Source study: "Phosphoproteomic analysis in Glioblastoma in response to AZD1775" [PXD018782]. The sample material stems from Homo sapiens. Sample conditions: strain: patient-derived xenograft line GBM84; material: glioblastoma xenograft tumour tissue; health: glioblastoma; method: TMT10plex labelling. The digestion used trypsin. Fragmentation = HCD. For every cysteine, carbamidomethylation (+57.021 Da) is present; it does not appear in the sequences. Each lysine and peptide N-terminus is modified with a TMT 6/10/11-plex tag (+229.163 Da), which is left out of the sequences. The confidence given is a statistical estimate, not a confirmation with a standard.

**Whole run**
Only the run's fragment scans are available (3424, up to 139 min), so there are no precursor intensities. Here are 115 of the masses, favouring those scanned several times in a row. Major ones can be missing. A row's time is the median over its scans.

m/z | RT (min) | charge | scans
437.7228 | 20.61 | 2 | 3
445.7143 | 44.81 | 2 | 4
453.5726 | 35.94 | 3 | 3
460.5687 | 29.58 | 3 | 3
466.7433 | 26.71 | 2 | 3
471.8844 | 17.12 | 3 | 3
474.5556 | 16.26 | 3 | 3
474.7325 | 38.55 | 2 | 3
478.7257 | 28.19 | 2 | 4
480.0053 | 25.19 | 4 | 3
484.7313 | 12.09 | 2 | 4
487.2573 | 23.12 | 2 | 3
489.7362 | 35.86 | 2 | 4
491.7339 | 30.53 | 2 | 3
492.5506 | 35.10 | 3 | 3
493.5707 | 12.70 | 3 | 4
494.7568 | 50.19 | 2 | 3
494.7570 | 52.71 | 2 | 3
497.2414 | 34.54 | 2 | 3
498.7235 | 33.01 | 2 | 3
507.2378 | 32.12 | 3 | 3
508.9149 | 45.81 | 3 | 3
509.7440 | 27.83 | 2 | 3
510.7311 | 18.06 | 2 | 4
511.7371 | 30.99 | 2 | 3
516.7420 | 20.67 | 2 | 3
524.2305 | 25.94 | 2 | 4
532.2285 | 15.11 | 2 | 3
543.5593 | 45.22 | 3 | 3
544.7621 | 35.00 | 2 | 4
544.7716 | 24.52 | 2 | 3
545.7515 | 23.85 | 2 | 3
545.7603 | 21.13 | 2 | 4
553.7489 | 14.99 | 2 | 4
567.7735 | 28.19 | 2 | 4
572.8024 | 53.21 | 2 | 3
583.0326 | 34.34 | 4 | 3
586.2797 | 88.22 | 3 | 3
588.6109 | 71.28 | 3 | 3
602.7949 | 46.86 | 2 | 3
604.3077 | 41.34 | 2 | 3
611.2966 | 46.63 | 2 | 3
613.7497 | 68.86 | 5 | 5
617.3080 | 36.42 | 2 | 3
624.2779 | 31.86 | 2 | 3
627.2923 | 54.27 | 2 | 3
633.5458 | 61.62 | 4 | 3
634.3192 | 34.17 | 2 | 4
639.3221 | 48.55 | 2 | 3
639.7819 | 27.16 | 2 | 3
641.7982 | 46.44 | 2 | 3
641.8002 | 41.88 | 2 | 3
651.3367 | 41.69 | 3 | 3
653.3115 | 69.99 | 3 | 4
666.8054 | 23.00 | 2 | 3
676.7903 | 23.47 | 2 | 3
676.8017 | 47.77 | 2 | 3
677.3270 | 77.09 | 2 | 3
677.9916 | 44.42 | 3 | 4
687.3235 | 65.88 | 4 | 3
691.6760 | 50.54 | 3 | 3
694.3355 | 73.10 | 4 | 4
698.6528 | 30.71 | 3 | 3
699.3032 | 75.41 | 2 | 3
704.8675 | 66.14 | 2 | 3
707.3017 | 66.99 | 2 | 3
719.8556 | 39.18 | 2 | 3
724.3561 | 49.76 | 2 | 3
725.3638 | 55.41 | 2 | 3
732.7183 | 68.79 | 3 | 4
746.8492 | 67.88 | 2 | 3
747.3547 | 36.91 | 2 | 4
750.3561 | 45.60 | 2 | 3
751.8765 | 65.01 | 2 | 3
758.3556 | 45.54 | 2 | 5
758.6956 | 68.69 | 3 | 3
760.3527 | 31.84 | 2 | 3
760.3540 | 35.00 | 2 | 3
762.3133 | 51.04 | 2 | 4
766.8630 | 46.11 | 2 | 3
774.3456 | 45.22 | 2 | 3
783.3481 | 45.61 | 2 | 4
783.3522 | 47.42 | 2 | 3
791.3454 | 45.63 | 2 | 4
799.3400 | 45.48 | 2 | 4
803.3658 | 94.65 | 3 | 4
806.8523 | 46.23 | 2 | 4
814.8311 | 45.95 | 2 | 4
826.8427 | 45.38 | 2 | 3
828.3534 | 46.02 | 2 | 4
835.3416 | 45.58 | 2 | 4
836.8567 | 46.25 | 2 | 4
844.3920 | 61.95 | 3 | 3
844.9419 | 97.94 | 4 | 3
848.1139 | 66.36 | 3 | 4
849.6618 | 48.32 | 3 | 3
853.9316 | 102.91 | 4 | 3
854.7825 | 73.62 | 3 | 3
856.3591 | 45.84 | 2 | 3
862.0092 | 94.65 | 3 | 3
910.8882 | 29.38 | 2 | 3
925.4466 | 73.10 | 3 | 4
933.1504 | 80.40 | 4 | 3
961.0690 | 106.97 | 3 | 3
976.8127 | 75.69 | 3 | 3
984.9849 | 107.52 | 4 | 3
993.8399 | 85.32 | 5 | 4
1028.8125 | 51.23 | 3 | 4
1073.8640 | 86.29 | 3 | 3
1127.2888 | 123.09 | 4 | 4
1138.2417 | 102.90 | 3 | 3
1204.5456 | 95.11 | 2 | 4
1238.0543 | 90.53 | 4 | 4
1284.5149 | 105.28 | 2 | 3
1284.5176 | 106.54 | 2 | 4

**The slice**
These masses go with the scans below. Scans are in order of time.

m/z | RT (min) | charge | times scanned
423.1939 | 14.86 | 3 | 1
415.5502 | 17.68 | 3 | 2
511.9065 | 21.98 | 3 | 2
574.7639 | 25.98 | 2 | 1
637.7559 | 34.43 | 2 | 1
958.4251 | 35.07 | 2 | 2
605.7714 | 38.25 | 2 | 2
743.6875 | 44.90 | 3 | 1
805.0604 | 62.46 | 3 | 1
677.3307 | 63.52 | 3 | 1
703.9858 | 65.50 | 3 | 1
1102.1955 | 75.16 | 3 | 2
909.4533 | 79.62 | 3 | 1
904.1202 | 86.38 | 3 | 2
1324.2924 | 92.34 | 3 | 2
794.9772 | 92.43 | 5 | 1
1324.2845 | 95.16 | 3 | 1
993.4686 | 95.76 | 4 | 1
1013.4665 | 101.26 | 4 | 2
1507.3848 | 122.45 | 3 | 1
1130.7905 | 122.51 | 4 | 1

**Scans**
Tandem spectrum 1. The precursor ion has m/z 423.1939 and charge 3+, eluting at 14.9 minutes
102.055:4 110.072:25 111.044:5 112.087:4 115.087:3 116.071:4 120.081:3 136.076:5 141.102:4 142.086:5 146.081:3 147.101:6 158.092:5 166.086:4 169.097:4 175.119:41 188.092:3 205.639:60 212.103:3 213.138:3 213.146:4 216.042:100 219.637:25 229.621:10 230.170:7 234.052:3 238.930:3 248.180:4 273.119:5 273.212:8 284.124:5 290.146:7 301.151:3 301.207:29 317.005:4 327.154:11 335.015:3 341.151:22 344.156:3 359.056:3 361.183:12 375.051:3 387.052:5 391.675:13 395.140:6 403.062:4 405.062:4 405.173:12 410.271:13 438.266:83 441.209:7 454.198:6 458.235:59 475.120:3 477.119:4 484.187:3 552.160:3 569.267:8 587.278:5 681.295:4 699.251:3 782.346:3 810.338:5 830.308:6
Putative IDs:
1) AHY[Phospho]EPADR	99%
Assignments: 102.06 = imm. E | 110.07 = imm. H | 112.09 = imm. R-NH3 | 136.08 = imm. Y | 141.10 = internal-PA-CO | 158.09 = y1-NH3 | 169.10 = internal-PA | 175.12 = y1 | 216.04 = imm. Y(ph) | 219.64 = b2++ | 229.62 = y4++ | 230.17 = intact tag | 273.12 = y2-NH3 | 273.21 = a1 | 284.12 = internal-PAD | 290.15 = y2 | 301.21 = b1 | 341.15 = b3++ | 344.16 = y3-NH3 | 361.18 = y3 | 410.27 = a2 | 438.27 = b2 | 441.21 = y4-NH3 | 454.20 = b5++ | 458.24 = y4 | 484.19 = y7++ | 569.27 = y5-H2O | 587.28 = y5 | 681.30 = b3 | 782.35 = a4 | 810.34 = b4 | 830.31 = y6

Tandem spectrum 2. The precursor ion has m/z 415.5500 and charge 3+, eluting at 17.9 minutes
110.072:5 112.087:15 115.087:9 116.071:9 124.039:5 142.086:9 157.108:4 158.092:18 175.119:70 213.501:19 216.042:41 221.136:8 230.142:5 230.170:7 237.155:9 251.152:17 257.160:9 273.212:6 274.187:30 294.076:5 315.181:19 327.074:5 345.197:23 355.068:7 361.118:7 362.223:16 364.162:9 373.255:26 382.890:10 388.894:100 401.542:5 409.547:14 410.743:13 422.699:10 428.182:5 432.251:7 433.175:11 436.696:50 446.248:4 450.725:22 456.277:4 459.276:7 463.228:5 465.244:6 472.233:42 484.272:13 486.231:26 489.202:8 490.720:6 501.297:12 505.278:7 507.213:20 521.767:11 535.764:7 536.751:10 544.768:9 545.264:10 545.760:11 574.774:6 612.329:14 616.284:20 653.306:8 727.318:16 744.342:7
Putative IDs:
1) DRQY[Phospho]VVR	99%
Assignments: 112.09 = imm. R-NH3 | 157.11 = y1-H2O | 158.09 = y1-NH3 | 175.12 = y1 | 216.04 = imm. Y(ph) | 230.17 = intact tag | 251.15 = b2++ | 257.16 = y2-NH3 | 274.19 = y2 | 315.18 = b3++ | 345.20 = b1 | 364.16 = y5-NH3++ | 373.26 = y3 | 382.89 = p-H3PO4+++ | 409.55 = p-H2O+++ | 428.18 = b4-NH3++ | 436.70 = b4++ | 450.73 = y6++ | 484.27 = b2-NH3 | 486.23 = b5++ | 501.30 = b2 | 535.76 = b6++ | 612.33 = b3-NH3 | 616.28 = y4 | 727.32 = y5-NH3 | 744.34 = y5

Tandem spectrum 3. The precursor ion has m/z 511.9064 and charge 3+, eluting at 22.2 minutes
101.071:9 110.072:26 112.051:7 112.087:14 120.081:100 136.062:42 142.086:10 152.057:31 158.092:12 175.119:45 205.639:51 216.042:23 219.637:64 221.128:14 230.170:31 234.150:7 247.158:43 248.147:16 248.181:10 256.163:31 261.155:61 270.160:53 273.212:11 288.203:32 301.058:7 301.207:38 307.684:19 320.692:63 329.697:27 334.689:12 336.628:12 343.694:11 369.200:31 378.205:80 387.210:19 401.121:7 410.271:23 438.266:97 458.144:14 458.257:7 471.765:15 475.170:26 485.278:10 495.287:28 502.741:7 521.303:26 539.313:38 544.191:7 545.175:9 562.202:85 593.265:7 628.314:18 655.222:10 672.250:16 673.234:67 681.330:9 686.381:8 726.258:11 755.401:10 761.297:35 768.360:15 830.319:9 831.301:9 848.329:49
Putative IDs:
1) AHTFSAQSGY[Phospho]R	99%
Assignments: 101.07 = imm. Q | 110.07 = imm. H | 112.09 = imm. R-NH3 | 120.08 = imm. F | 158.09 = y1-NH3 | 175.12 = y1 | 216.04 = imm. Y(ph) | 219.64 = b2++ | 230.17 = intact tag | 261.16 = b3-H2O++ | 270.16 = b3++ | 273.21 = a1 | 301.06 = internal-GY[Phospho] | 301.21 = b1 | 334.69 = b4-H2O++ | 336.63 = y5-H2O++ | 343.69 = b4++ | 378.21 = b5-H2O++ | 387.21 = b5++ | 401.12 = y2-NH3 | 410.27 = a2 | 438.27 = b2 | 458.14 = y3-NH3 | 475.17 = y3 | 521.30 = b3-H2O | 539.31 = b3 | 544.19 = y4-H2O | 545.18 = y4-NH3 | 562.20 = y4 | 672.25 = y5-H2O | 673.23 = y5-NH3 | 686.38 = b4 | 755.40 = b5-H2O | 761.30 = y6 | 830.32 = y7-H2O | 831.30 = y7-NH3 | 848.33 = y7

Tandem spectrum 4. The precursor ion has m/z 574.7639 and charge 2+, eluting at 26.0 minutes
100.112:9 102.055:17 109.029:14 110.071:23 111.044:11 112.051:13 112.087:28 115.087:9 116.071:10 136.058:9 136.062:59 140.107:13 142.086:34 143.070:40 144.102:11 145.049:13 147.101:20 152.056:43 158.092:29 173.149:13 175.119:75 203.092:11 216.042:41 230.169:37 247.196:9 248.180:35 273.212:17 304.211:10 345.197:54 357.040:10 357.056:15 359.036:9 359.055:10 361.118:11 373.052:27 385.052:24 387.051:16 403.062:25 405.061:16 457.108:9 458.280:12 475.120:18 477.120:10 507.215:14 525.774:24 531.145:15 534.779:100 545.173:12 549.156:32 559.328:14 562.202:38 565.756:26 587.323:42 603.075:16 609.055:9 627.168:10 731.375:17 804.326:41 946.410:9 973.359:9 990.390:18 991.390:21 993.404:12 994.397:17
Putative IDs:
1) DIESGY[Phospho]R	98%
Assignments: 102.06 = imm. E | 112.09 = imm. R-NH3 | 158.09 = y1-NH3 | 175.12 = y1 | 216.04 = imm. Y(ph) | 230.17 = intact tag | 345.20 = b1 | 458.28 = b2 | 525.77 = p-H3PO4++ | 545.17 = y4-NH3 | 559.33 = a3 | 562.20 = y4 | 565.76 = p-H2O++ | 587.32 = b3 | 731.38 = b5 | 804.33 = y6

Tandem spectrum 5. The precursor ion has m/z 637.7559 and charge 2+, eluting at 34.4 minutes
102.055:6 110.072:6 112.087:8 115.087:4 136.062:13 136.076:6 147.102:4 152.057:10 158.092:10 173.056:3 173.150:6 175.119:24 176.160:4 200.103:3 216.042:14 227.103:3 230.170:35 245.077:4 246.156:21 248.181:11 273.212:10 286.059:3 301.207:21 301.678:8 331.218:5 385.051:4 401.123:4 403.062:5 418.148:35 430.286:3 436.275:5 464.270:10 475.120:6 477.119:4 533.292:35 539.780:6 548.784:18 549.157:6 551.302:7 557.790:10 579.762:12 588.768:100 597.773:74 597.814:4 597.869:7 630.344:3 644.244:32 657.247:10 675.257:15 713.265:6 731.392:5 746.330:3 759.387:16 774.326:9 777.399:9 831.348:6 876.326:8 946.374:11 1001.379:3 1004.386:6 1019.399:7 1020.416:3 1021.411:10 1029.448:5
Putative IDs:
1) AYS[Phospho]PEY[Phospho]R	99%
Assignments: 102.06 = imm. E | 112.09 = imm. R-NH3 | 136.08 = imm. Y | 158.09 = y1-NH3 | 175.12 = y1 | 216.04 = imm. Y(ph) | 227.10 = internal-PE | 230.17 = intact tag | 273.21 = a1 | 301.21 = b1 | 401.12 = y2-NH3 | 418.15 = y2 | 436.28 = a2 | 464.27 = b2 | 533.29 = b3-H3PO4 | 588.77 = p-H3PO4++ | 630.34 = b4-H3PO4 | 644.24 = y4 | 713.27 = y5-H3PO4 | 759.39 = b5-H3PO4 | 876.33 = y6-H3PO4

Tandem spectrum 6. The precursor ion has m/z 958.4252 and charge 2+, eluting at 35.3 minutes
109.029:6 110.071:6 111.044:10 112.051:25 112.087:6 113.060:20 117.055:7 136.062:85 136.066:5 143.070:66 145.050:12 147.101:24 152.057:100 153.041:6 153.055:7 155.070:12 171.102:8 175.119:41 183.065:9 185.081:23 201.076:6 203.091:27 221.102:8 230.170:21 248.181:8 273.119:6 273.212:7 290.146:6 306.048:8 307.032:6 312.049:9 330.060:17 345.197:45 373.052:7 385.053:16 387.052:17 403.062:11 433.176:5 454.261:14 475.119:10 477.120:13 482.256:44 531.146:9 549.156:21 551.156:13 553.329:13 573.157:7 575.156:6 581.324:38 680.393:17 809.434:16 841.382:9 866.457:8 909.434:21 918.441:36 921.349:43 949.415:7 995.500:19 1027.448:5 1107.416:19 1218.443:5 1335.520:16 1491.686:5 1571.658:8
Putative IDs:
1) DHVVEGEPY[Phospho]AGYDR	60%
2) DHVVEGEPYAGY[Phospho]DR	40%
The site of the modification is ambiguous.
Assignments for the leading candidate: 110.07 = imm. H | 112.09 = imm. R-NH3 | 175.12 = y1 | 230.17 = intact tag | 273.12 = y2-NH3 | 290.15 = y2 | 345.20 = b1 | 454.26 = a2 | 482.26 = b2 | 553.33 = a3 | 581.32 = b3 | 680.39 = b4 | 809.43 = b5 | 866.46 = b6 | 909.43 = p-H3PO4++ | 921.35 = y7 | 949.42 = p-H2O++ | 995.50 = b7 | 1107.42 = y9 | 1218.44 = y10-H2O | 1335.52 = y11 | 1571.66 = y13

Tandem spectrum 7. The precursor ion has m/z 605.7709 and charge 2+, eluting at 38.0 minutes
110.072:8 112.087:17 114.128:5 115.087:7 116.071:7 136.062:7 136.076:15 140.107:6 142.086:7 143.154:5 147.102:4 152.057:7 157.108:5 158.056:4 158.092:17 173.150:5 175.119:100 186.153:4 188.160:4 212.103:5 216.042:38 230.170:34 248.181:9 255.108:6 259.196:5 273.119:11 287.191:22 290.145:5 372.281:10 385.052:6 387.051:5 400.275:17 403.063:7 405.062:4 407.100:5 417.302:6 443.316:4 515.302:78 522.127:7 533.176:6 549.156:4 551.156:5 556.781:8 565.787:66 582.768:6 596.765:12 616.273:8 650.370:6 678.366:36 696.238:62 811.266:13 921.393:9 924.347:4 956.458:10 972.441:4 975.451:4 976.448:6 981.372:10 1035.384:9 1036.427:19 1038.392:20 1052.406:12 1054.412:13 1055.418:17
Putative IDs:
1) GIDYY[Phospho]DR	99%
Assignments: 112.09 = imm. R-NH3 | 136.08 = imm. Y | 157.11 = y1-H2O | 158.09 = y1-NH3 | 175.12 = y1 | 216.04 = imm. Y(ph) | 230.17 = intact tag | 259.20 = a1 | 273.12 = y2-NH3 | 287.19 = b1 | 290.15 = y2 | 372.28 = a2 | 400.28 = b2 | 407.10 = internal-YY[Phospho] | 515.30 = b3 | 522.13 = internal-DYY[Phospho] | 533.18 = y3 | 556.78 = p-H3PO4++ | 596.77 = p-H2O++ | 650.37 = a4 | 678.37 = b4 | 696.24 = y4 | 811.27 = y5 | 921.39 = b5 | 924.35 = y6 | 1036.43 = b6

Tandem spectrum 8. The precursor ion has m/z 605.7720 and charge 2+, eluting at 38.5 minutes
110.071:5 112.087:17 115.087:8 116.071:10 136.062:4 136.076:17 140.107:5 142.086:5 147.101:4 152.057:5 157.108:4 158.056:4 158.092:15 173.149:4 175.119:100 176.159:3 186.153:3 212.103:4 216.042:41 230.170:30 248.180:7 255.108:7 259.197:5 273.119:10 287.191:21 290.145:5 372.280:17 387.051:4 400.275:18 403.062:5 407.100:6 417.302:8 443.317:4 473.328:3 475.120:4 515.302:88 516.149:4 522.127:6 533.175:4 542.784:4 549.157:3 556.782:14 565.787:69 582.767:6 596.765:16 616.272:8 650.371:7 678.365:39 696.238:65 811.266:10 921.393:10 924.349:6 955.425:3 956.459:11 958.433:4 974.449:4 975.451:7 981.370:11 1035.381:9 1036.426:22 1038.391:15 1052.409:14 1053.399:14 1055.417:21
Same precursor as scan 7 and at about the same time. Shared peaks include scan 7's b5, b6, y1, y2, y3, y4, y5 and y6.
Putative IDs:
1) GIDYY[Phospho]DR	99%
Assignments: 112.09 = imm. R-NH3 | 136.08 = imm. Y | 157.11 = y1-H2O | 158.09 = y1-NH3 | 175.12 = y1 | 216.04 = imm. Y(ph) | 230.17 = intact tag | 259.20 = a1 | 273.12 = y2-NH3 | 287.19 = b1 | 290.15 = y2 | 372.28 = a2 | 400.28 = b2 | 407.10 = internal-YY[Phospho] | 515.30 = b3 | 516.15 = y3-NH3 | 522.13 = internal-DYY[Phospho] | 533.18 = y3 | 556.78 = p-H3PO4++ | 596.77 = p-H2O++ | 650.37 = a4 | 678.37 = b4 | 696.24 = y4 | 811.27 = y5 | 921.39 = b5 | 924.35 = y6 | 1036.43 = b6

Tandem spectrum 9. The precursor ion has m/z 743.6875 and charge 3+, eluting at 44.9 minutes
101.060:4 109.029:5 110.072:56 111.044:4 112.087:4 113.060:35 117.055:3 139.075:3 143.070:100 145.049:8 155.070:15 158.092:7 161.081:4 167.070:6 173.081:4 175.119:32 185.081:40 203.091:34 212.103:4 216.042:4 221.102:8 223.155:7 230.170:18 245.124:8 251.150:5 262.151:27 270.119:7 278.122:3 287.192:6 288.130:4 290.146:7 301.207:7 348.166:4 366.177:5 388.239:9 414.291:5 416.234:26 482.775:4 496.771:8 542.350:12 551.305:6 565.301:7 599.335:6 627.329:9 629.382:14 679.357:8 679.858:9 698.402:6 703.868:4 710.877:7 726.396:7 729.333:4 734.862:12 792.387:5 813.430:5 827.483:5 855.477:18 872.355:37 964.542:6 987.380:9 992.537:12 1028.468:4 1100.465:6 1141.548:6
Putative IDs:
1) ALQSPEHHIDPIY[Phospho]EDR	99%
Assignments: 110.07 = imm. H | 112.09 = imm. R-NH3 | 158.09 = y1-NH3 | 175.12 = y1 | 216.04 = imm. Y(ph) | 230.17 = intact tag | 290.15 = y2 | 301.21 = b1 | 366.18 = internal-HID | 414.29 = b2 | 496.77 = b7++ | 542.35 = b3 | 565.30 = b8++ | 629.38 = b4 | 679.36 = b10++ | 679.86 = b10++ isotope | 729.33 = internal-PEHHID | 827.48 = a6 | 855.48 = b6 | 872.36 = y6 | 964.54 = a7 | 987.38 = y7 | 992.54 = b7 | 1100.47 = y8

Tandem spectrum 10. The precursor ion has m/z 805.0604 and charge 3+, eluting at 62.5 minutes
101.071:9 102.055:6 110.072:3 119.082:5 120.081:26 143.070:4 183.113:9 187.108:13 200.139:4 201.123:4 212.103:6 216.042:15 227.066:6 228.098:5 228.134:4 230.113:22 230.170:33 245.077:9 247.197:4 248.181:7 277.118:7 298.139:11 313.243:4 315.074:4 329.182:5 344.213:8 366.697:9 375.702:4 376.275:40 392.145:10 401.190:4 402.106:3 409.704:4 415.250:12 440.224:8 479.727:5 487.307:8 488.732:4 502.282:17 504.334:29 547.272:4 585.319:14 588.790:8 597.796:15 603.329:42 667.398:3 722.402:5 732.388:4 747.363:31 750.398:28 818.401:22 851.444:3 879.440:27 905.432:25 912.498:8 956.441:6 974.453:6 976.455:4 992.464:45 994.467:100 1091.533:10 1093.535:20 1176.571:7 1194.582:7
Putative IDs:
1) NASTFEDVTQVSSAY[Phospho]QK	99%
Assignments: 101.07 = imm. Q | 102.06 = imm. E | 120.08 = imm. F | 183.11 = internal-VT-H2O | 187.11 = internal-VS | 200.14 = internal-QV-CO | 201.12 = internal-VT | 212.10 = internal-TQ-H2O | 216.04 = imm. Y(ph) | 227.07 = internal-ED-H2O | 228.13 = internal-QV | 230.11 = internal-TQ | 230.17 = intact tag | 245.08 = internal-ED | 277.12 = internal-FE | 315.07 = internal-AY[Phospho] | 329.18 = internal-VTQ | 344.21 = b1 | 376.28 = y1 | 392.15 = internal-FED | 401.19 = y4-NH3++ | 402.11 = internal-SAY[Phospho] | 409.70 = y4++ | 415.25 = b2 | 487.31 = y2-NH3 | 502.28 = b3 | 504.33 = y2 | 585.32 = b4-H2O | 603.33 = b4 | 722.40 = a5 | 732.39 = b5-H2O | 747.36 = y3 | 750.40 = b5 | 818.40 = y4 | 851.44 = a6 | 879.44 = b6 | 905.43 = y5 | 956.44 = y14++ | 974.45 = y6-H2O | 976.46 = b7-H2O | 992.46 = y6 | 994.47 = b7 | 1091.53 = y7 | 1093.54 = b8 | 1176.57 = b9-H2O | 1194.58 = b9

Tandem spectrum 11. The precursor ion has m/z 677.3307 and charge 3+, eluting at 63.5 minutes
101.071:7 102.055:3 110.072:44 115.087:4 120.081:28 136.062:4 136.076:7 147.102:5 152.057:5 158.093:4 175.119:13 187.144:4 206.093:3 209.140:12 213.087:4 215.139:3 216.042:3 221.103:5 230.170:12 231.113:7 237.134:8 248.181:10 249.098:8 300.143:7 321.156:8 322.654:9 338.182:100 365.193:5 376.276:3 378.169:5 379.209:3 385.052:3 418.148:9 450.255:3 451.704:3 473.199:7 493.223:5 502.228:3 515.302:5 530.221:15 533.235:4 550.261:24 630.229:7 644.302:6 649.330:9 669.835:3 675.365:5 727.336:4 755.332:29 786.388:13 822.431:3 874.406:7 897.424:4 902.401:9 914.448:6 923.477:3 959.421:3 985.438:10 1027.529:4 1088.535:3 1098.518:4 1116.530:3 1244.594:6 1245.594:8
Putative IDs:
1) Y[Phospho]GPQFTLQHVPDYR	99%
Assignments: 101.07 = imm. Q | 110.07 = imm. H | 120.08 = imm. F | 136.08 = imm. Y | 158.09 = y1-NH3 | 175.12 = y1 | 187.14 = internal-TL-CO | 209.14 = internal-HV-CO | 213.09 = internal-PD | 215.14 = internal-TL | 216.04 = imm. Y(ph) | 230.17 = intact tag | 237.13 = internal-HV | 321.16 = y2-NH3 | 338.18 = y2 | 365.19 = internal-QHV | 379.21 = internal-LQH | 473.20 = b1 | 502.23 = a2 | 530.22 = b2 | 533.24 = y4-NH3 | 550.26 = y4 | 649.33 = y5 | 727.34 = a4 | 755.33 = b4 | 786.39 = y6 | 874.41 = a5 | 897.42 = y7-NH3 | 902.40 = b5 | 914.45 = y7 | 985.44 = b6-H2O | 1027.53 = y8 | 1088.54 = a7 | 1098.52 = b7-H2O | 1116.53 = b7 | 1244.59 = b8 | 1245.59 = b8 isotope

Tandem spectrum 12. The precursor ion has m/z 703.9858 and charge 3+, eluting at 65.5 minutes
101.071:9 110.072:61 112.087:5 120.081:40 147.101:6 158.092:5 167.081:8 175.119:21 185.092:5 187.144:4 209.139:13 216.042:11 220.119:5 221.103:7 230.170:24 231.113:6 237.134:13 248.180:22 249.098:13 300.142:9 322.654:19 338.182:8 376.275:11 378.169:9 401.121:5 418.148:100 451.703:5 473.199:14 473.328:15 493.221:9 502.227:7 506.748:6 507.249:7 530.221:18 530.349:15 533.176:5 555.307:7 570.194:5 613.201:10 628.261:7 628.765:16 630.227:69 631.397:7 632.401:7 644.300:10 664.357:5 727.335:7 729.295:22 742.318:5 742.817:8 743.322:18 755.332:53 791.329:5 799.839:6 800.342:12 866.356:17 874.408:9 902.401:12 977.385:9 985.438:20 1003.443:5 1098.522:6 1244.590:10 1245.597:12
Compared with scan 11, this peptide measures about 79.97 Da heavier. Recurring here: that scan's b1, b2, b4, b5, b8 and y1. Shifted by that mass: that scan's y2 to 418.15, y4 to 630.23, y5 to 729.30, y6 to 866.36.
Putative IDs:
1) Y[Phospho]GPQFTLQHVPDY[Phospho]R	99%
Assignments: 101.07 = imm. Q | 110.07 = imm. H | 112.09 = imm. R-NH3 | 120.08 = imm. F | 158.09 = y1-NH3 | 175.12 = y1 | 209.14 = internal-HV-CO | 216.04 = imm. Y(ph) | 230.17 = intact tag | 237.13 = internal-HV | 401.12 = y2-NH3 | 418.15 = y2 | 473.20 = b1 | 502.23 = a2 | 530.22 = b2 | 533.18 = y3 | 613.20 = y4-NH3 | 630.23 = y4 | 727.34 = a4 | 729.30 = y5 | 755.33 = b4 | 866.36 = y6 | 874.41 = a5 | 902.40 = b5 | 977.39 = y7-NH3 | 985.44 = b6-H2O | 1003.44 = b6 | 1098.52 = b7-H2O | 1244.59 = b8 | 1245.60 = b8 isotope

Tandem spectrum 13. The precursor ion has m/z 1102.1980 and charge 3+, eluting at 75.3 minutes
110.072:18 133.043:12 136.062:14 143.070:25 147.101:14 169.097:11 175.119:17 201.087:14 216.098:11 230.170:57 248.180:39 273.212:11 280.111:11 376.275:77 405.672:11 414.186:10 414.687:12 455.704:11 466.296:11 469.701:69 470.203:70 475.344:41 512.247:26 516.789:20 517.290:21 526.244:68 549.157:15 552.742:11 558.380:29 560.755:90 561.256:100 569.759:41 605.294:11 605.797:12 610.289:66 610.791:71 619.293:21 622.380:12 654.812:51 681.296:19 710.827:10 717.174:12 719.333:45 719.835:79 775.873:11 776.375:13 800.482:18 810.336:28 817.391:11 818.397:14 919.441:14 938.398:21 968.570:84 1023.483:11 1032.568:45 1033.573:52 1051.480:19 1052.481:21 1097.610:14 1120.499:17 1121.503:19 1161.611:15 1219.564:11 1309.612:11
Putative IDs:
1) AY[Phospho]HEQLSVAEITNACFEPANQM[Oxidation]VK	99%
Assignments: 110.07 = imm. H | 133.04 = imm. C(cam) | 169.10 = internal-PA | 201.09 = internal-AE | 216.10 = internal-TN | 230.17 = intact tag | 273.21 = a1 | 376.28 = y1 | 405.67 = b4++ | 469.70 = b5++ | 470.20 = b5++ isotope | 475.34 = y2 | 516.79 = y7++ | 517.29 = y7++ isotope | 526.24 = b6++ | 558.38 = y3-CH4SO | 560.76 = b7-H2O++ | 561.26 = b7-H2O++ isotope | 569.76 = b7++ | 610.29 = b8-H2O++ | 610.79 = b8-H2O++ isotope | 619.29 = b8++ | 622.38 = y3 | 654.81 = b9++ | 681.30 = b3 | 710.83 = b10-NH3++ | 719.33 = b10++ | 719.84 = b10++ isotope | 775.87 = b11++ | 776.38 = b11++ isotope | 800.48 = y5-CH4SO | 810.34 = b4 | 817.39 = b12-H2O++ | 818.40 = y12-H2O++ | 938.40 = b5 | 968.57 = y7-CH4SO | 1023.48 = a6 | 1032.57 = y7 | 1033.57 = y7 isotope | 1051.48 = b6 | 1052.48 = b6 isotope | 1097.61 = y8-CH4SO | 1120.50 = b7-H2O | 1121.50 = b7-H2O isotope | 1161.61 = y8 | 1219.56 = b8-H2O

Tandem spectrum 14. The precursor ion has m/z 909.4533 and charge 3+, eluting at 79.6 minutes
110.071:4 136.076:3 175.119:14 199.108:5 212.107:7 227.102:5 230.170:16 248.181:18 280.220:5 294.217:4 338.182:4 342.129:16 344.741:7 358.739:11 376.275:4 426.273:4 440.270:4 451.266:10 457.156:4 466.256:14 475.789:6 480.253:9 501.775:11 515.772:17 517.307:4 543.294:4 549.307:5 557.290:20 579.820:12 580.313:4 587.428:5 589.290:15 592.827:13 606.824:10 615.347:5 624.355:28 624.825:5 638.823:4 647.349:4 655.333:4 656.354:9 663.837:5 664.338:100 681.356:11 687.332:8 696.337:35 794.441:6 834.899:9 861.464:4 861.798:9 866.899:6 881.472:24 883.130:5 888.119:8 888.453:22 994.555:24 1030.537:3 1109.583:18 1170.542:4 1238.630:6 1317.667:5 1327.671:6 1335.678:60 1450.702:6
Putative IDs:
1) KEY[Phospho]AM[Oxidation]VDPEDISITELYR	99%
Assignments: 136.08 = imm. Y | 175.12 = y1 | 199.11 = internal-PE-CO | 227.10 = internal-PE | 230.17 = intact tag | 294.22 = b1++ | 338.18 = y2 | 342.13 = internal-DPE | 358.74 = b2++ | 451.27 = y3 | 457.16 = internal-DPED | 480.25 = b3++ | 515.77 = b4++ | 580.31 = y4 | 587.43 = b1 | 589.29 = b5++ | 638.82 = b6++ | 655.33 = internal-PEDISI | 681.36 = y5 | 687.33 = b7-H2O++ | 696.34 = b7++ | 794.44 = y6 | 866.90 = b10++ | 881.47 = y7 | 888.12 = p-CH4SO+++ | 888.45 = p-CH4SO+++ isotope | 994.56 = y8 | 1030.54 = b4 | 1109.58 = y9 | 1238.63 = y10 | 1317.67 = y11-H2O | 1327.67 = b7-CH4SO | 1335.68 = y11 | 1450.70 = y12

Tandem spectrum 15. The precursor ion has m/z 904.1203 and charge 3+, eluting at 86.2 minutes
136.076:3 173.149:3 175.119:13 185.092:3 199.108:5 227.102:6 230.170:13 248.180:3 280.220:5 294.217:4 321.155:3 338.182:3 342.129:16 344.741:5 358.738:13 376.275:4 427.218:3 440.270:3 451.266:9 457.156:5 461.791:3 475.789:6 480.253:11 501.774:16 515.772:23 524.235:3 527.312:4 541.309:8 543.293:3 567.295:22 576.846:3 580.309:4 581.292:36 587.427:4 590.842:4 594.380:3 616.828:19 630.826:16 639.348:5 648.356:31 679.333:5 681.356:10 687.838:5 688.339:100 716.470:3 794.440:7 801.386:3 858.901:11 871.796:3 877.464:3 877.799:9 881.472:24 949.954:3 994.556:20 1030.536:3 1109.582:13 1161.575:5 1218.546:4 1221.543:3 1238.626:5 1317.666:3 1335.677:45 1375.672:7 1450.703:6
Compared with scan 14, the neutral mass is about 16.00 Da lighter. Recurring here: that scan's y5, y6, y7, y8, y9, y10, y11 and y12. Shifted by that mass, divided by the ion's charge: scan 14's b5++ to 581.29, b6++ to 630.83, b7++ to 688.34, b10++ to 858.90.
Putative IDs:
1) KEY[Phospho]AMVDPEDISITELYR	99%
Assignments: 136.08 = imm. Y | 175.12 = y1 | 199.11 = internal-PE-CO | 227.10 = internal-PE | 230.17 = intact tag | 294.22 = b1++ | 321.16 = y2-NH3 | 338.18 = y2 | 342.13 = internal-DPE | 358.74 = b2++ | 451.27 = y3 | 457.16 = internal-DPED | 480.25 = b3++ | 515.77 = b4++ | 580.31 = y4 | 581.29 = b5++ | 587.43 = b1 | 630.83 = b6++ | 679.33 = b7-H2O++ | 681.36 = y5 | 688.34 = b7++ | 716.47 = b2 | 794.44 = y6 | 801.39 = b9++ | 858.90 = b10++ | 881.47 = y7 | 949.95 = b12-H2O++ | 994.56 = y8 | 1030.54 = b4 | 1109.58 = y9 | 1161.58 = b5 | 1238.63 = y10 | 1317.67 = y11-H2O | 1335.68 = y11 | 1375.67 = b7 | 1450.70 = y12

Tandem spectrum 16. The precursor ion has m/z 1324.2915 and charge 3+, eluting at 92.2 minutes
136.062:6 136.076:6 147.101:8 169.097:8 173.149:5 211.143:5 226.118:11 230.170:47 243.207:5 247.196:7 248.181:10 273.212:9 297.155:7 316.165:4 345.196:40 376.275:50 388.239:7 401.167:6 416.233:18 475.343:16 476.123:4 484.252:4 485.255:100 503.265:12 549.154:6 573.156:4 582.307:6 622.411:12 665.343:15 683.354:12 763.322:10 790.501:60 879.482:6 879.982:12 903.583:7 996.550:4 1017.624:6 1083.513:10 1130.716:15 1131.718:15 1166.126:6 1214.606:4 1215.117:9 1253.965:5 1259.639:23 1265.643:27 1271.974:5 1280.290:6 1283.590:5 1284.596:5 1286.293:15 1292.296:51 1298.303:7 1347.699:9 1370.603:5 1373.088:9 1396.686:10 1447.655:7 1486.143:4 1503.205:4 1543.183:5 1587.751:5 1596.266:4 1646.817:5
Putative IDs:
1) DAS[Phospho]PTPSTDAEYPANGSGADRIY[Phospho]DLNIPAFVK	45%
2) DASPT[Phospho]PSTDAEYPANGSGADRIY[Phospho]DLNIPAFVK	25%
3) DAS[Phospho]PTPSTDAEY[Phospho]PANGSGADRIYDLNIPAFVK	10%
4) DASPT[Phospho]PSTDAEY[Phospho]PANGSGADRIYDLNIPAFVK	5%
5) none of these	15%
The site of the modification is ambiguous.
Assignments for the leading candidate: 136.08 = imm. Y | 169.10 = internal-PA | 211.14 = internal-IP | 230.17 = intact tag | 316.17 = internal-PAF | 345.20 = b1 | 376.28 = y1 | 388.24 = a2 | 401.17 = internal-PSTD | 416.23 = b2 | 475.34 = y2 | 485.26 = b3-H3PO4 | 582.31 = b4-H3PO4 | 622.41 = y3 | 683.35 = b5-H3PO4 | 763.32 = b5-H2O | 790.50 = y5 | 879.48 = y12++ | 879.98 = y12++ isotope | 903.58 = y6 | 1017.62 = y7 | 1083.51 = b9-H3PO4 | 1130.72 = y8 | 1131.72 = y8 isotope | 1283.59 = b11-H3PO4 | 1284.60 = b11-H3PO4 isotope

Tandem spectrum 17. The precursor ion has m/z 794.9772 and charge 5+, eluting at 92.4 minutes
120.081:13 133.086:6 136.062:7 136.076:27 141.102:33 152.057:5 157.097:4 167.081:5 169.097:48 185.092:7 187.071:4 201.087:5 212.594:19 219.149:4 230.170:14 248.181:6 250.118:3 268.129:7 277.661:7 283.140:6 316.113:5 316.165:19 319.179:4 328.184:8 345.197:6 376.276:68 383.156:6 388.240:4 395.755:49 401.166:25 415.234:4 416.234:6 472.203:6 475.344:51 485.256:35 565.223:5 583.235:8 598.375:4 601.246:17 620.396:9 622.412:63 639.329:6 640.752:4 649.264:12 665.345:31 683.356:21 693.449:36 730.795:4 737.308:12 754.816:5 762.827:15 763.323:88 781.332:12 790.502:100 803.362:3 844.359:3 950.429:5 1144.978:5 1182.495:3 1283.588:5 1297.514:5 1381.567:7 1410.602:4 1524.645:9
Putative IDs:
1) DAS[Phospho]PTPSTDAEYPANGSGADRIY[Phospho]DLNIPAFVK	50%
2) DAS[Phospho]PTPSTDAEY[Phospho]PANGSGADRIYDLNIPAFVK	25%
3) DAS[Phospho]PTPSTDAEYPANGS[Phospho]GADRIYDLNIPAFVK	15%
The site of the modification is ambiguous.
Assignments for the leading candidate: 120.08 = imm. F | 136.08 = imm. Y | 141.10 = internal-PA-CO | 157.10 = internal-PS-CO | 167.08 = internal-PS-H2O | 169.10 = internal-PA | 185.09 = internal-PS | 187.07 = internal-DA | 201.09 = internal-AE | 230.17 = intact tag | 283.14 = internal-PAN | 316.11 = internal-DAE | 316.17 = internal-PAF | 345.20 = b1 | 376.28 = y1 | 388.24 = a2 | 395.76 = y5++ | 401.17 = internal-PSTD | 415.23 = internal-PAFV | 416.23 = b2 | 472.20 = internal-PSTDA | 475.34 = y2 | 485.26 = b3-H3PO4 | 565.22 = b3-H2O | 583.24 = b3 | 601.25 = internal-PSTDAE | 622.41 = y3 | 683.36 = b5-H3PO4 | 693.45 = y4 | 763.32 = b5-H2O | 781.33 = b5 | 790.50 = y5 | 1283.59 = b11-H3PO4 | 1381.57 = b11

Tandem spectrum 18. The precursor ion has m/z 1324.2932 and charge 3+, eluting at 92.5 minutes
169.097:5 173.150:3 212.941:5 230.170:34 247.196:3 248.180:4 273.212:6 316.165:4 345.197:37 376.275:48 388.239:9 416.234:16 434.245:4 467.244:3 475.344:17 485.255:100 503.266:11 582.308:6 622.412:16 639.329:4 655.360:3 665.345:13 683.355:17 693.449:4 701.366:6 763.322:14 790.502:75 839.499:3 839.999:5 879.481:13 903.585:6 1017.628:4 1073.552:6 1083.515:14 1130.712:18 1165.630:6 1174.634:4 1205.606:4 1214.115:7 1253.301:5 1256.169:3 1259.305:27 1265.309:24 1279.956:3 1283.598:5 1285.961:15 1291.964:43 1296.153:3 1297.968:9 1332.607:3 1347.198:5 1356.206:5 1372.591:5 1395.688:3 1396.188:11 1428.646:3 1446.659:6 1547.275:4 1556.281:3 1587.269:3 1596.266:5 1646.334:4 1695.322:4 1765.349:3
Putative IDs:
1) DASPTPS[Phospho]TDAEYPANGSGADRIY[Phospho]DLNIPAFVK	35%
2) DAS[Phospho]PTPSTDAEYPANGSGADRIY[Phospho]DLNIPAFVK	25%
3) DASPTPST[Phospho]DAEYPANGSGADRIY[Phospho]DLNIPAFVK	15%
4) DASPT[Phospho]PSTDAEYPANGSGADRIY[Phospho]DLNIPAFVK	10%
5) none of these	15%
The site of the modification is ambiguous.
Assignments for the leading candidate: 169.10 = internal-PA | 230.17 = intact tag | 316.17 = internal-PAF | 345.20 = b1 | 376.28 = y1 | 388.24 = a2 | 416.23 = b2 | 475.34 = y2 | 485.26 = b3-H2O | 503.27 = b3 | 582.31 = b4-H2O | 622.41 = y3 | 683.36 = b5-H2O | 693.45 = y4 | 701.37 = b5 | 790.50 = y5 | 879.48 = y12++ | 903.59 = y6 | 1017.63 = y7 | 1083.52 = b9-H3PO4 | 1130.71 = y8 | 1205.61 = y20-NH3++ | 1214.12 = y20++ | 1283.60 = b11-H3PO4 | 1395.69 = y23++ | 1446.66 = b12-H3PO4

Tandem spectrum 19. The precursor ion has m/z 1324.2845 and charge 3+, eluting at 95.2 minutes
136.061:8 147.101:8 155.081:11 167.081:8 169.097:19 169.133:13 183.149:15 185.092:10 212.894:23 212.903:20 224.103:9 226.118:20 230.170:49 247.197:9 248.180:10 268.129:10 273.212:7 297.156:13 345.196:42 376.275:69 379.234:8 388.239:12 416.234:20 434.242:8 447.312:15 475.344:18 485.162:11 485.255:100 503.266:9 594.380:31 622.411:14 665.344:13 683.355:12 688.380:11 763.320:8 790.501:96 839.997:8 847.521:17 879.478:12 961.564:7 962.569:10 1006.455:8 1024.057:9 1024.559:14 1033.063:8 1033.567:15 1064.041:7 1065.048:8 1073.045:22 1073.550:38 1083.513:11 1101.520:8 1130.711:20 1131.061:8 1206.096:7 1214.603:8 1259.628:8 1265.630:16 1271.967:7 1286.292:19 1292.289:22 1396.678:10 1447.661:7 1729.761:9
Putative IDs:
1) DAS[Phospho]PTPSTDAEYPANGSGADRIY[Phospho]DLNIPAFVK	35%
2) DASPT[Phospho]PSTDAEYPANGSGADRIY[Phospho]DLNIPAFVK	20%
3) DAS[Phospho]PTPSTDAEY[Phospho]PANGSGADRIYDLNIPAFVK	10%
4) DASPTPSTDAEY[Phospho]PANGSGADRIY[Phospho]DLNIPAFVK	10%
5) none of these	25%
The site of the modification is ambiguous.
Assignments for the leading candidate: 167.08 = internal-PS-H2O | 169.10 = internal-PA | 185.09 = internal-PS | 230.17 = intact tag | 345.20 = b1 | 376.28 = y1 | 388.24 = a2 | 416.23 = b2 | 475.34 = y2 | 485.26 = b3-H3PO4 | 622.41 = y3 | 683.36 = b5-H3PO4 | 763.32 = b5-H2O | 790.50 = y5 | 879.48 = y12++ | 1064.04 = y17-H2O++ | 1073.05 = y17++ | 1073.55 = y17++ isotope | 1083.51 = b9-H3PO4 | 1130.71 = y8

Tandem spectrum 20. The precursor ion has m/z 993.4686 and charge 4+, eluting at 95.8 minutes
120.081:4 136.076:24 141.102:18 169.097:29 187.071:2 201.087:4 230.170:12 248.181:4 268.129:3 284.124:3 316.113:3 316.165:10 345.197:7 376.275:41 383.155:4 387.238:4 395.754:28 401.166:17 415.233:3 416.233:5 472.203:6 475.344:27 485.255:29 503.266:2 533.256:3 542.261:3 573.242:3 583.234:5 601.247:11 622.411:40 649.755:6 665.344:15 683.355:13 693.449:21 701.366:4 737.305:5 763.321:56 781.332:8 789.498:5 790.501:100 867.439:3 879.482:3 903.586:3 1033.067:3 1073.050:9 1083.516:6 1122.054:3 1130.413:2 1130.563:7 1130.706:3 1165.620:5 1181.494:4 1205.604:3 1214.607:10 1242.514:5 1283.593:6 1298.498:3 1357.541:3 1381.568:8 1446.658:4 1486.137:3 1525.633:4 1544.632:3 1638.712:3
Putative IDs:
1) DAS[Phospho]PTPSTDAEYPANGSGADRIY[Phospho]DLNIPAFVK	95%
Assignments: 120.08 = imm. F | 136.08 = imm. Y | 141.10 = internal-PA-CO | 169.10 = internal-PA | 187.07 = internal-DA | 201.09 = internal-AE | 230.17 = intact tag | 316.11 = internal-DAE | 316.17 = internal-PAF | 345.20 = b1 | 376.28 = y1 | 387.24 = y5-NH3++ | 395.75 = y5++ | 401.17 = internal-PSTD | 415.23 = internal-PAFV | 416.23 = b2 | 472.20 = internal-PSTDA | 475.34 = y2 | 485.26 = b3-H3PO4 | 583.23 = b3 | 601.25 = internal-PSTDAE | 622.41 = y3 | 683.36 = b5-H3PO4 | 693.45 = y4 | 763.32 = b5-H2O | 781.33 = b5 | 790.50 = y5 | 867.44 = b7-H3PO4 | 879.48 = y12++ | 903.59 = y6 | 1073.05 = y17++ | 1083.52 = b9-H3PO4 | 1130.71 = y8 | 1181.49 = b9 | 1205.60 = y20-NH3++ | 1283.59 = b11-H3PO4 | 1381.57 = b11 | 1446.66 = b12-H3PO4 | 1525.63 = b26-H2O++ | 1544.63 = b12

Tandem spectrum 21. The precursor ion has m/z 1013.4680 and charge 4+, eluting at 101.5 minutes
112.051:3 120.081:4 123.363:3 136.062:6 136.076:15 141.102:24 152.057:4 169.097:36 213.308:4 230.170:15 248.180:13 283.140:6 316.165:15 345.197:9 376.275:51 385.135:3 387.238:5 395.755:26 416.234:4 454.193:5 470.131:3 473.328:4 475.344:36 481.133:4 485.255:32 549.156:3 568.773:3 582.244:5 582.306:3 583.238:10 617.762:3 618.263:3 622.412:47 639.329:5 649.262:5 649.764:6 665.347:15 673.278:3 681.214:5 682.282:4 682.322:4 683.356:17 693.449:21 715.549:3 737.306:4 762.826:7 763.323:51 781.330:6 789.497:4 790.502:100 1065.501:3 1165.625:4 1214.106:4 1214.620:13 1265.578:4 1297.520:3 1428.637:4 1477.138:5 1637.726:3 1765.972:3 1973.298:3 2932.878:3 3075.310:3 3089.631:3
Putative IDs:
1) DAS[Phospho]PTPS[Phospho]TDAEYPANGSGADRIY[Phospho]DLNIPAFVK	40%
2) DAS[Phospho]PTPS[Phospho]TDAEYPANGS[Phospho]GADRIYDLNIPAFVK	20%
3) DAS[Phospho]PTPST[Phospho]DAEYPANGSGADRIY[Phospho]DLNIPAFVK	10%
4) DAS[Phospho]PTPS[Phospho]TDAEY[Phospho]PANGSGADRIYDLNIPAFVK	5%
5) none of these	25%
The site of the modification is ambiguous.
Assignments for the leading candidate: 120.08 = imm. F | 136.08 = imm. Y | 141.10 = internal-PA-CO | 169.10 = internal-PA | 230.17 = intact tag | 283.14 = internal-PAN | 316.17 = internal-PAF | 345.20 = b1 | 376.28 = y1 | 387.24 = y5-NH3++ | 395.76 = y5++ | 416.23 = b2 | 475.34 = y2 | 481.13 = internal-PS[Phospho]TD | 485.26 = b3-H3PO4 | 582.31 = b4-H3PO4 | 583.24 = b3 | 622.41 = y3 | 681.21 = internal-PS[Phospho]TDAE | 683.36 = b5-H3PO4 | 693.45 = y4 | 763.32 = b5-H2O | 781.33 = b5 | 790.50 = y5 | 1214.11 = y20++

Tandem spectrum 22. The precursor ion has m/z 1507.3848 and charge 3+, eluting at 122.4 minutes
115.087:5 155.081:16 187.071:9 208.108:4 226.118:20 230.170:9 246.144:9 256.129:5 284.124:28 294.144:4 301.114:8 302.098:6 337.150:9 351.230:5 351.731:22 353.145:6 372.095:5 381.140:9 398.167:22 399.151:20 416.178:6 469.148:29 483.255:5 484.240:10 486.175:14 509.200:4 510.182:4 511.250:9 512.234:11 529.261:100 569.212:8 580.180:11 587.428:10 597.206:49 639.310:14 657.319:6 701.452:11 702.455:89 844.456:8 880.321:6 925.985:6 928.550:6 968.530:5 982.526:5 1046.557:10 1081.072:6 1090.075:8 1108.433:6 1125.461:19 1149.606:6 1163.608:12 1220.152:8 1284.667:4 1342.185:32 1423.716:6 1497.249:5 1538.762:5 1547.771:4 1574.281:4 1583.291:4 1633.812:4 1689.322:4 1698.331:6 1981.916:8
Putative IDs:
1) KDPEERPTFEYLQSFLEDYFTATEPQY[Phospho]QPGENL	99%
Assignments: 155.08 = internal-PG | 187.07 = internal-GE | 226.12 = internal-PQ | 230.17 = intact tag | 246.14 = y2 | 284.12 = internal-PGE | 301.11 = internal-GEN | 351.73 = b2++ | 372.10 = internal-QY[Phospho] | 398.17 = internal-PGEN | 469.15 = internal-PQY[Phospho] | 511.25 = y5-H2O | 512.23 = y5-NH3 | 529.26 = y5 | 587.43 = b1 | 597.21 = internal-PQY[Phospho]Q | 639.31 = y6-H2O | 657.32 = y6 | 702.46 = b2 | 844.46 = b10++ | 925.99 = b11++ | 928.55 = b4 | 982.53 = b12++ | 1046.56 = b13++ | 1081.07 = b14-H2O++ | 1090.08 = b14++ | 1108.43 = y9-NH3 | 1125.46 = y9 | 1163.61 = b15++ | 1220.15 = b16++ | 1284.67 = b17++ | 1342.19 = b18++ | 1423.72 = b19++ | 1497.25 = b20++ | 1538.76 = b21-H2O++ | 1547.77 = b21++ | 1574.28 = b22-H2O++ | 1583.29 = b22++ | 1633.81 = b23++ | 1689.32 = b24-H2O++ | 1698.33 = b24++

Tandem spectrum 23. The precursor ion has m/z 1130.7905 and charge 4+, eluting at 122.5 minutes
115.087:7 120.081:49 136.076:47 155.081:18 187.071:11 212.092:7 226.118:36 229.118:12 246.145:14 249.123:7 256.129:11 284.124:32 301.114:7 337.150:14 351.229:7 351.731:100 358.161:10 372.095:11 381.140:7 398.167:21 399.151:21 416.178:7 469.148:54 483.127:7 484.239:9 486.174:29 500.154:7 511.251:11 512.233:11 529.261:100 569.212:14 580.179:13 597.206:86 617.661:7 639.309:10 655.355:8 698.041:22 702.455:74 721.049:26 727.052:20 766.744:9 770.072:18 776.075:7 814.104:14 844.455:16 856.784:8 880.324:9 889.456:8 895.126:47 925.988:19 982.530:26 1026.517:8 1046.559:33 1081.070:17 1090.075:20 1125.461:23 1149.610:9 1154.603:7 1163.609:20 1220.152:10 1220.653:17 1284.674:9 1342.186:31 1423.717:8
Same neutral mass as scan 22, in a different charge state and at about the same time. Recurring here: that scan's b15++, b16++, b17++, b18++, b19++, y2, y5 and y9.
Putative IDs:
1) KDPEERPTFEYLQSFLEDYFTATEPQY[Phospho]QPGENL	90%
Assignments: 120.08 = imm. F | 136.08 = imm. Y | 155.08 = internal-PG | 187.07 = internal-GE | 226.12 = internal-PQ | 229.12 = y2-NH3 | 246.15 = y2 | 249.12 = internal-TF | 284.12 = internal-PGE | 301.11 = internal-GEN | 351.73 = b2++ | 358.16 = y3-NH3 | 372.10 = internal-QY[Phospho] | 398.17 = internal-PGEN | 469.15 = internal-PQY[Phospho] | 500.15 = internal-QY[Phospho]Q | 511.25 = y5-H2O | 512.23 = y5-NH3 | 529.26 = y5 | 597.21 = internal-PQY[Phospho]Q | 617.66 = b11+++ | 639.31 = y6-H2O | 655.36 = b12+++ | 698.04 = b13+++ | 702.46 = b2 | 727.05 = b14+++ | 776.08 = b15+++ | 844.46 = b10++ | 856.78 = b17+++ | 895.13 = b18+++ | 925.99 = b11++ | 982.53 = b12++ | 1046.56 = b13++ | 1081.07 = b14-H2O++ | 1090.08 = b14++ | 1125.46 = y9 | 1154.60 = b15-H2O++ | 1163.61 = b15++ | 1220.15 = b16++ | 1220.65 = b16++ isotope | 1284.67 = b17++ | 1342.19 = b18++ | 1423.72 = b19++

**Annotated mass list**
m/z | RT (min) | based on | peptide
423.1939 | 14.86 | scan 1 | AHY[Phospho]EPADR
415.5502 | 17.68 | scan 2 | DRQY[Phospho]VVR
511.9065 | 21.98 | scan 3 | AHTFSAQSGY[Phospho]R
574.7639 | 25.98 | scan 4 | DIESGY[Phospho]R
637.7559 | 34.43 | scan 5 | AYS[Phospho]PEY[Phospho]R
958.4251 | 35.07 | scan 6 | DHVVEGEPY[Phospho]AGYDR (site uncertain)
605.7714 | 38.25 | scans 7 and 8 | GIDYY[Phospho]DR
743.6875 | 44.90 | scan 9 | ALQSPEHHIDPIY[Phospho]EDR
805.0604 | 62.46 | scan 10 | NASTFEDVTQVSSAY[Phospho]QK
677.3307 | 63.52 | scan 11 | Y[Phospho]GPQFTLQHVPDYR
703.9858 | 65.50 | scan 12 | Y[Phospho]GPQFTLQHVPDY[Phospho]R
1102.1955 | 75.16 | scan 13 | AY[Phospho]HEQLSVAEITNACFEPANQM[Oxidation]VK
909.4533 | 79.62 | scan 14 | KEY[Phospho]AM[Oxidation]VDPEDISITELYR
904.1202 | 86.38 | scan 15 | KEY[Phospho]AMVDPEDISITELYR
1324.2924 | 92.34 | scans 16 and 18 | DAS[Phospho]PTPSTDAEYPANGSGADRIY[Phospho]DLNIPAFVK (site uncertain)
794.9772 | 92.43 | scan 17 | DAS[Phospho]PTPSTDAEYPANGSGADRIY[Phospho]DLNIPAFVK (site uncertain)
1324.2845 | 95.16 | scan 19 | DAS[Phospho]PTPSTDAEYPANGSGADRIY[Phospho]DLNIPAFVK (only a guess)
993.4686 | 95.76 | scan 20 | DAS[Phospho]PTPSTDAEYPANGSGADRIY[Phospho]DLNIPAFVK
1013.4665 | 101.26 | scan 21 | DAS[Phospho]PTPS[Phospho]TDAEYPANGSGADRIY[Phospho]DLNIPAFVK (only a guess)
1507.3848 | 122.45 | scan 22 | KDPEERPTFEYLQSFLEDYFTATEPQY[Phospho]QPGENL
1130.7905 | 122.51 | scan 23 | KDPEERPTFEYLQSFLEDYFTATEPQY[Phospho]QPGENL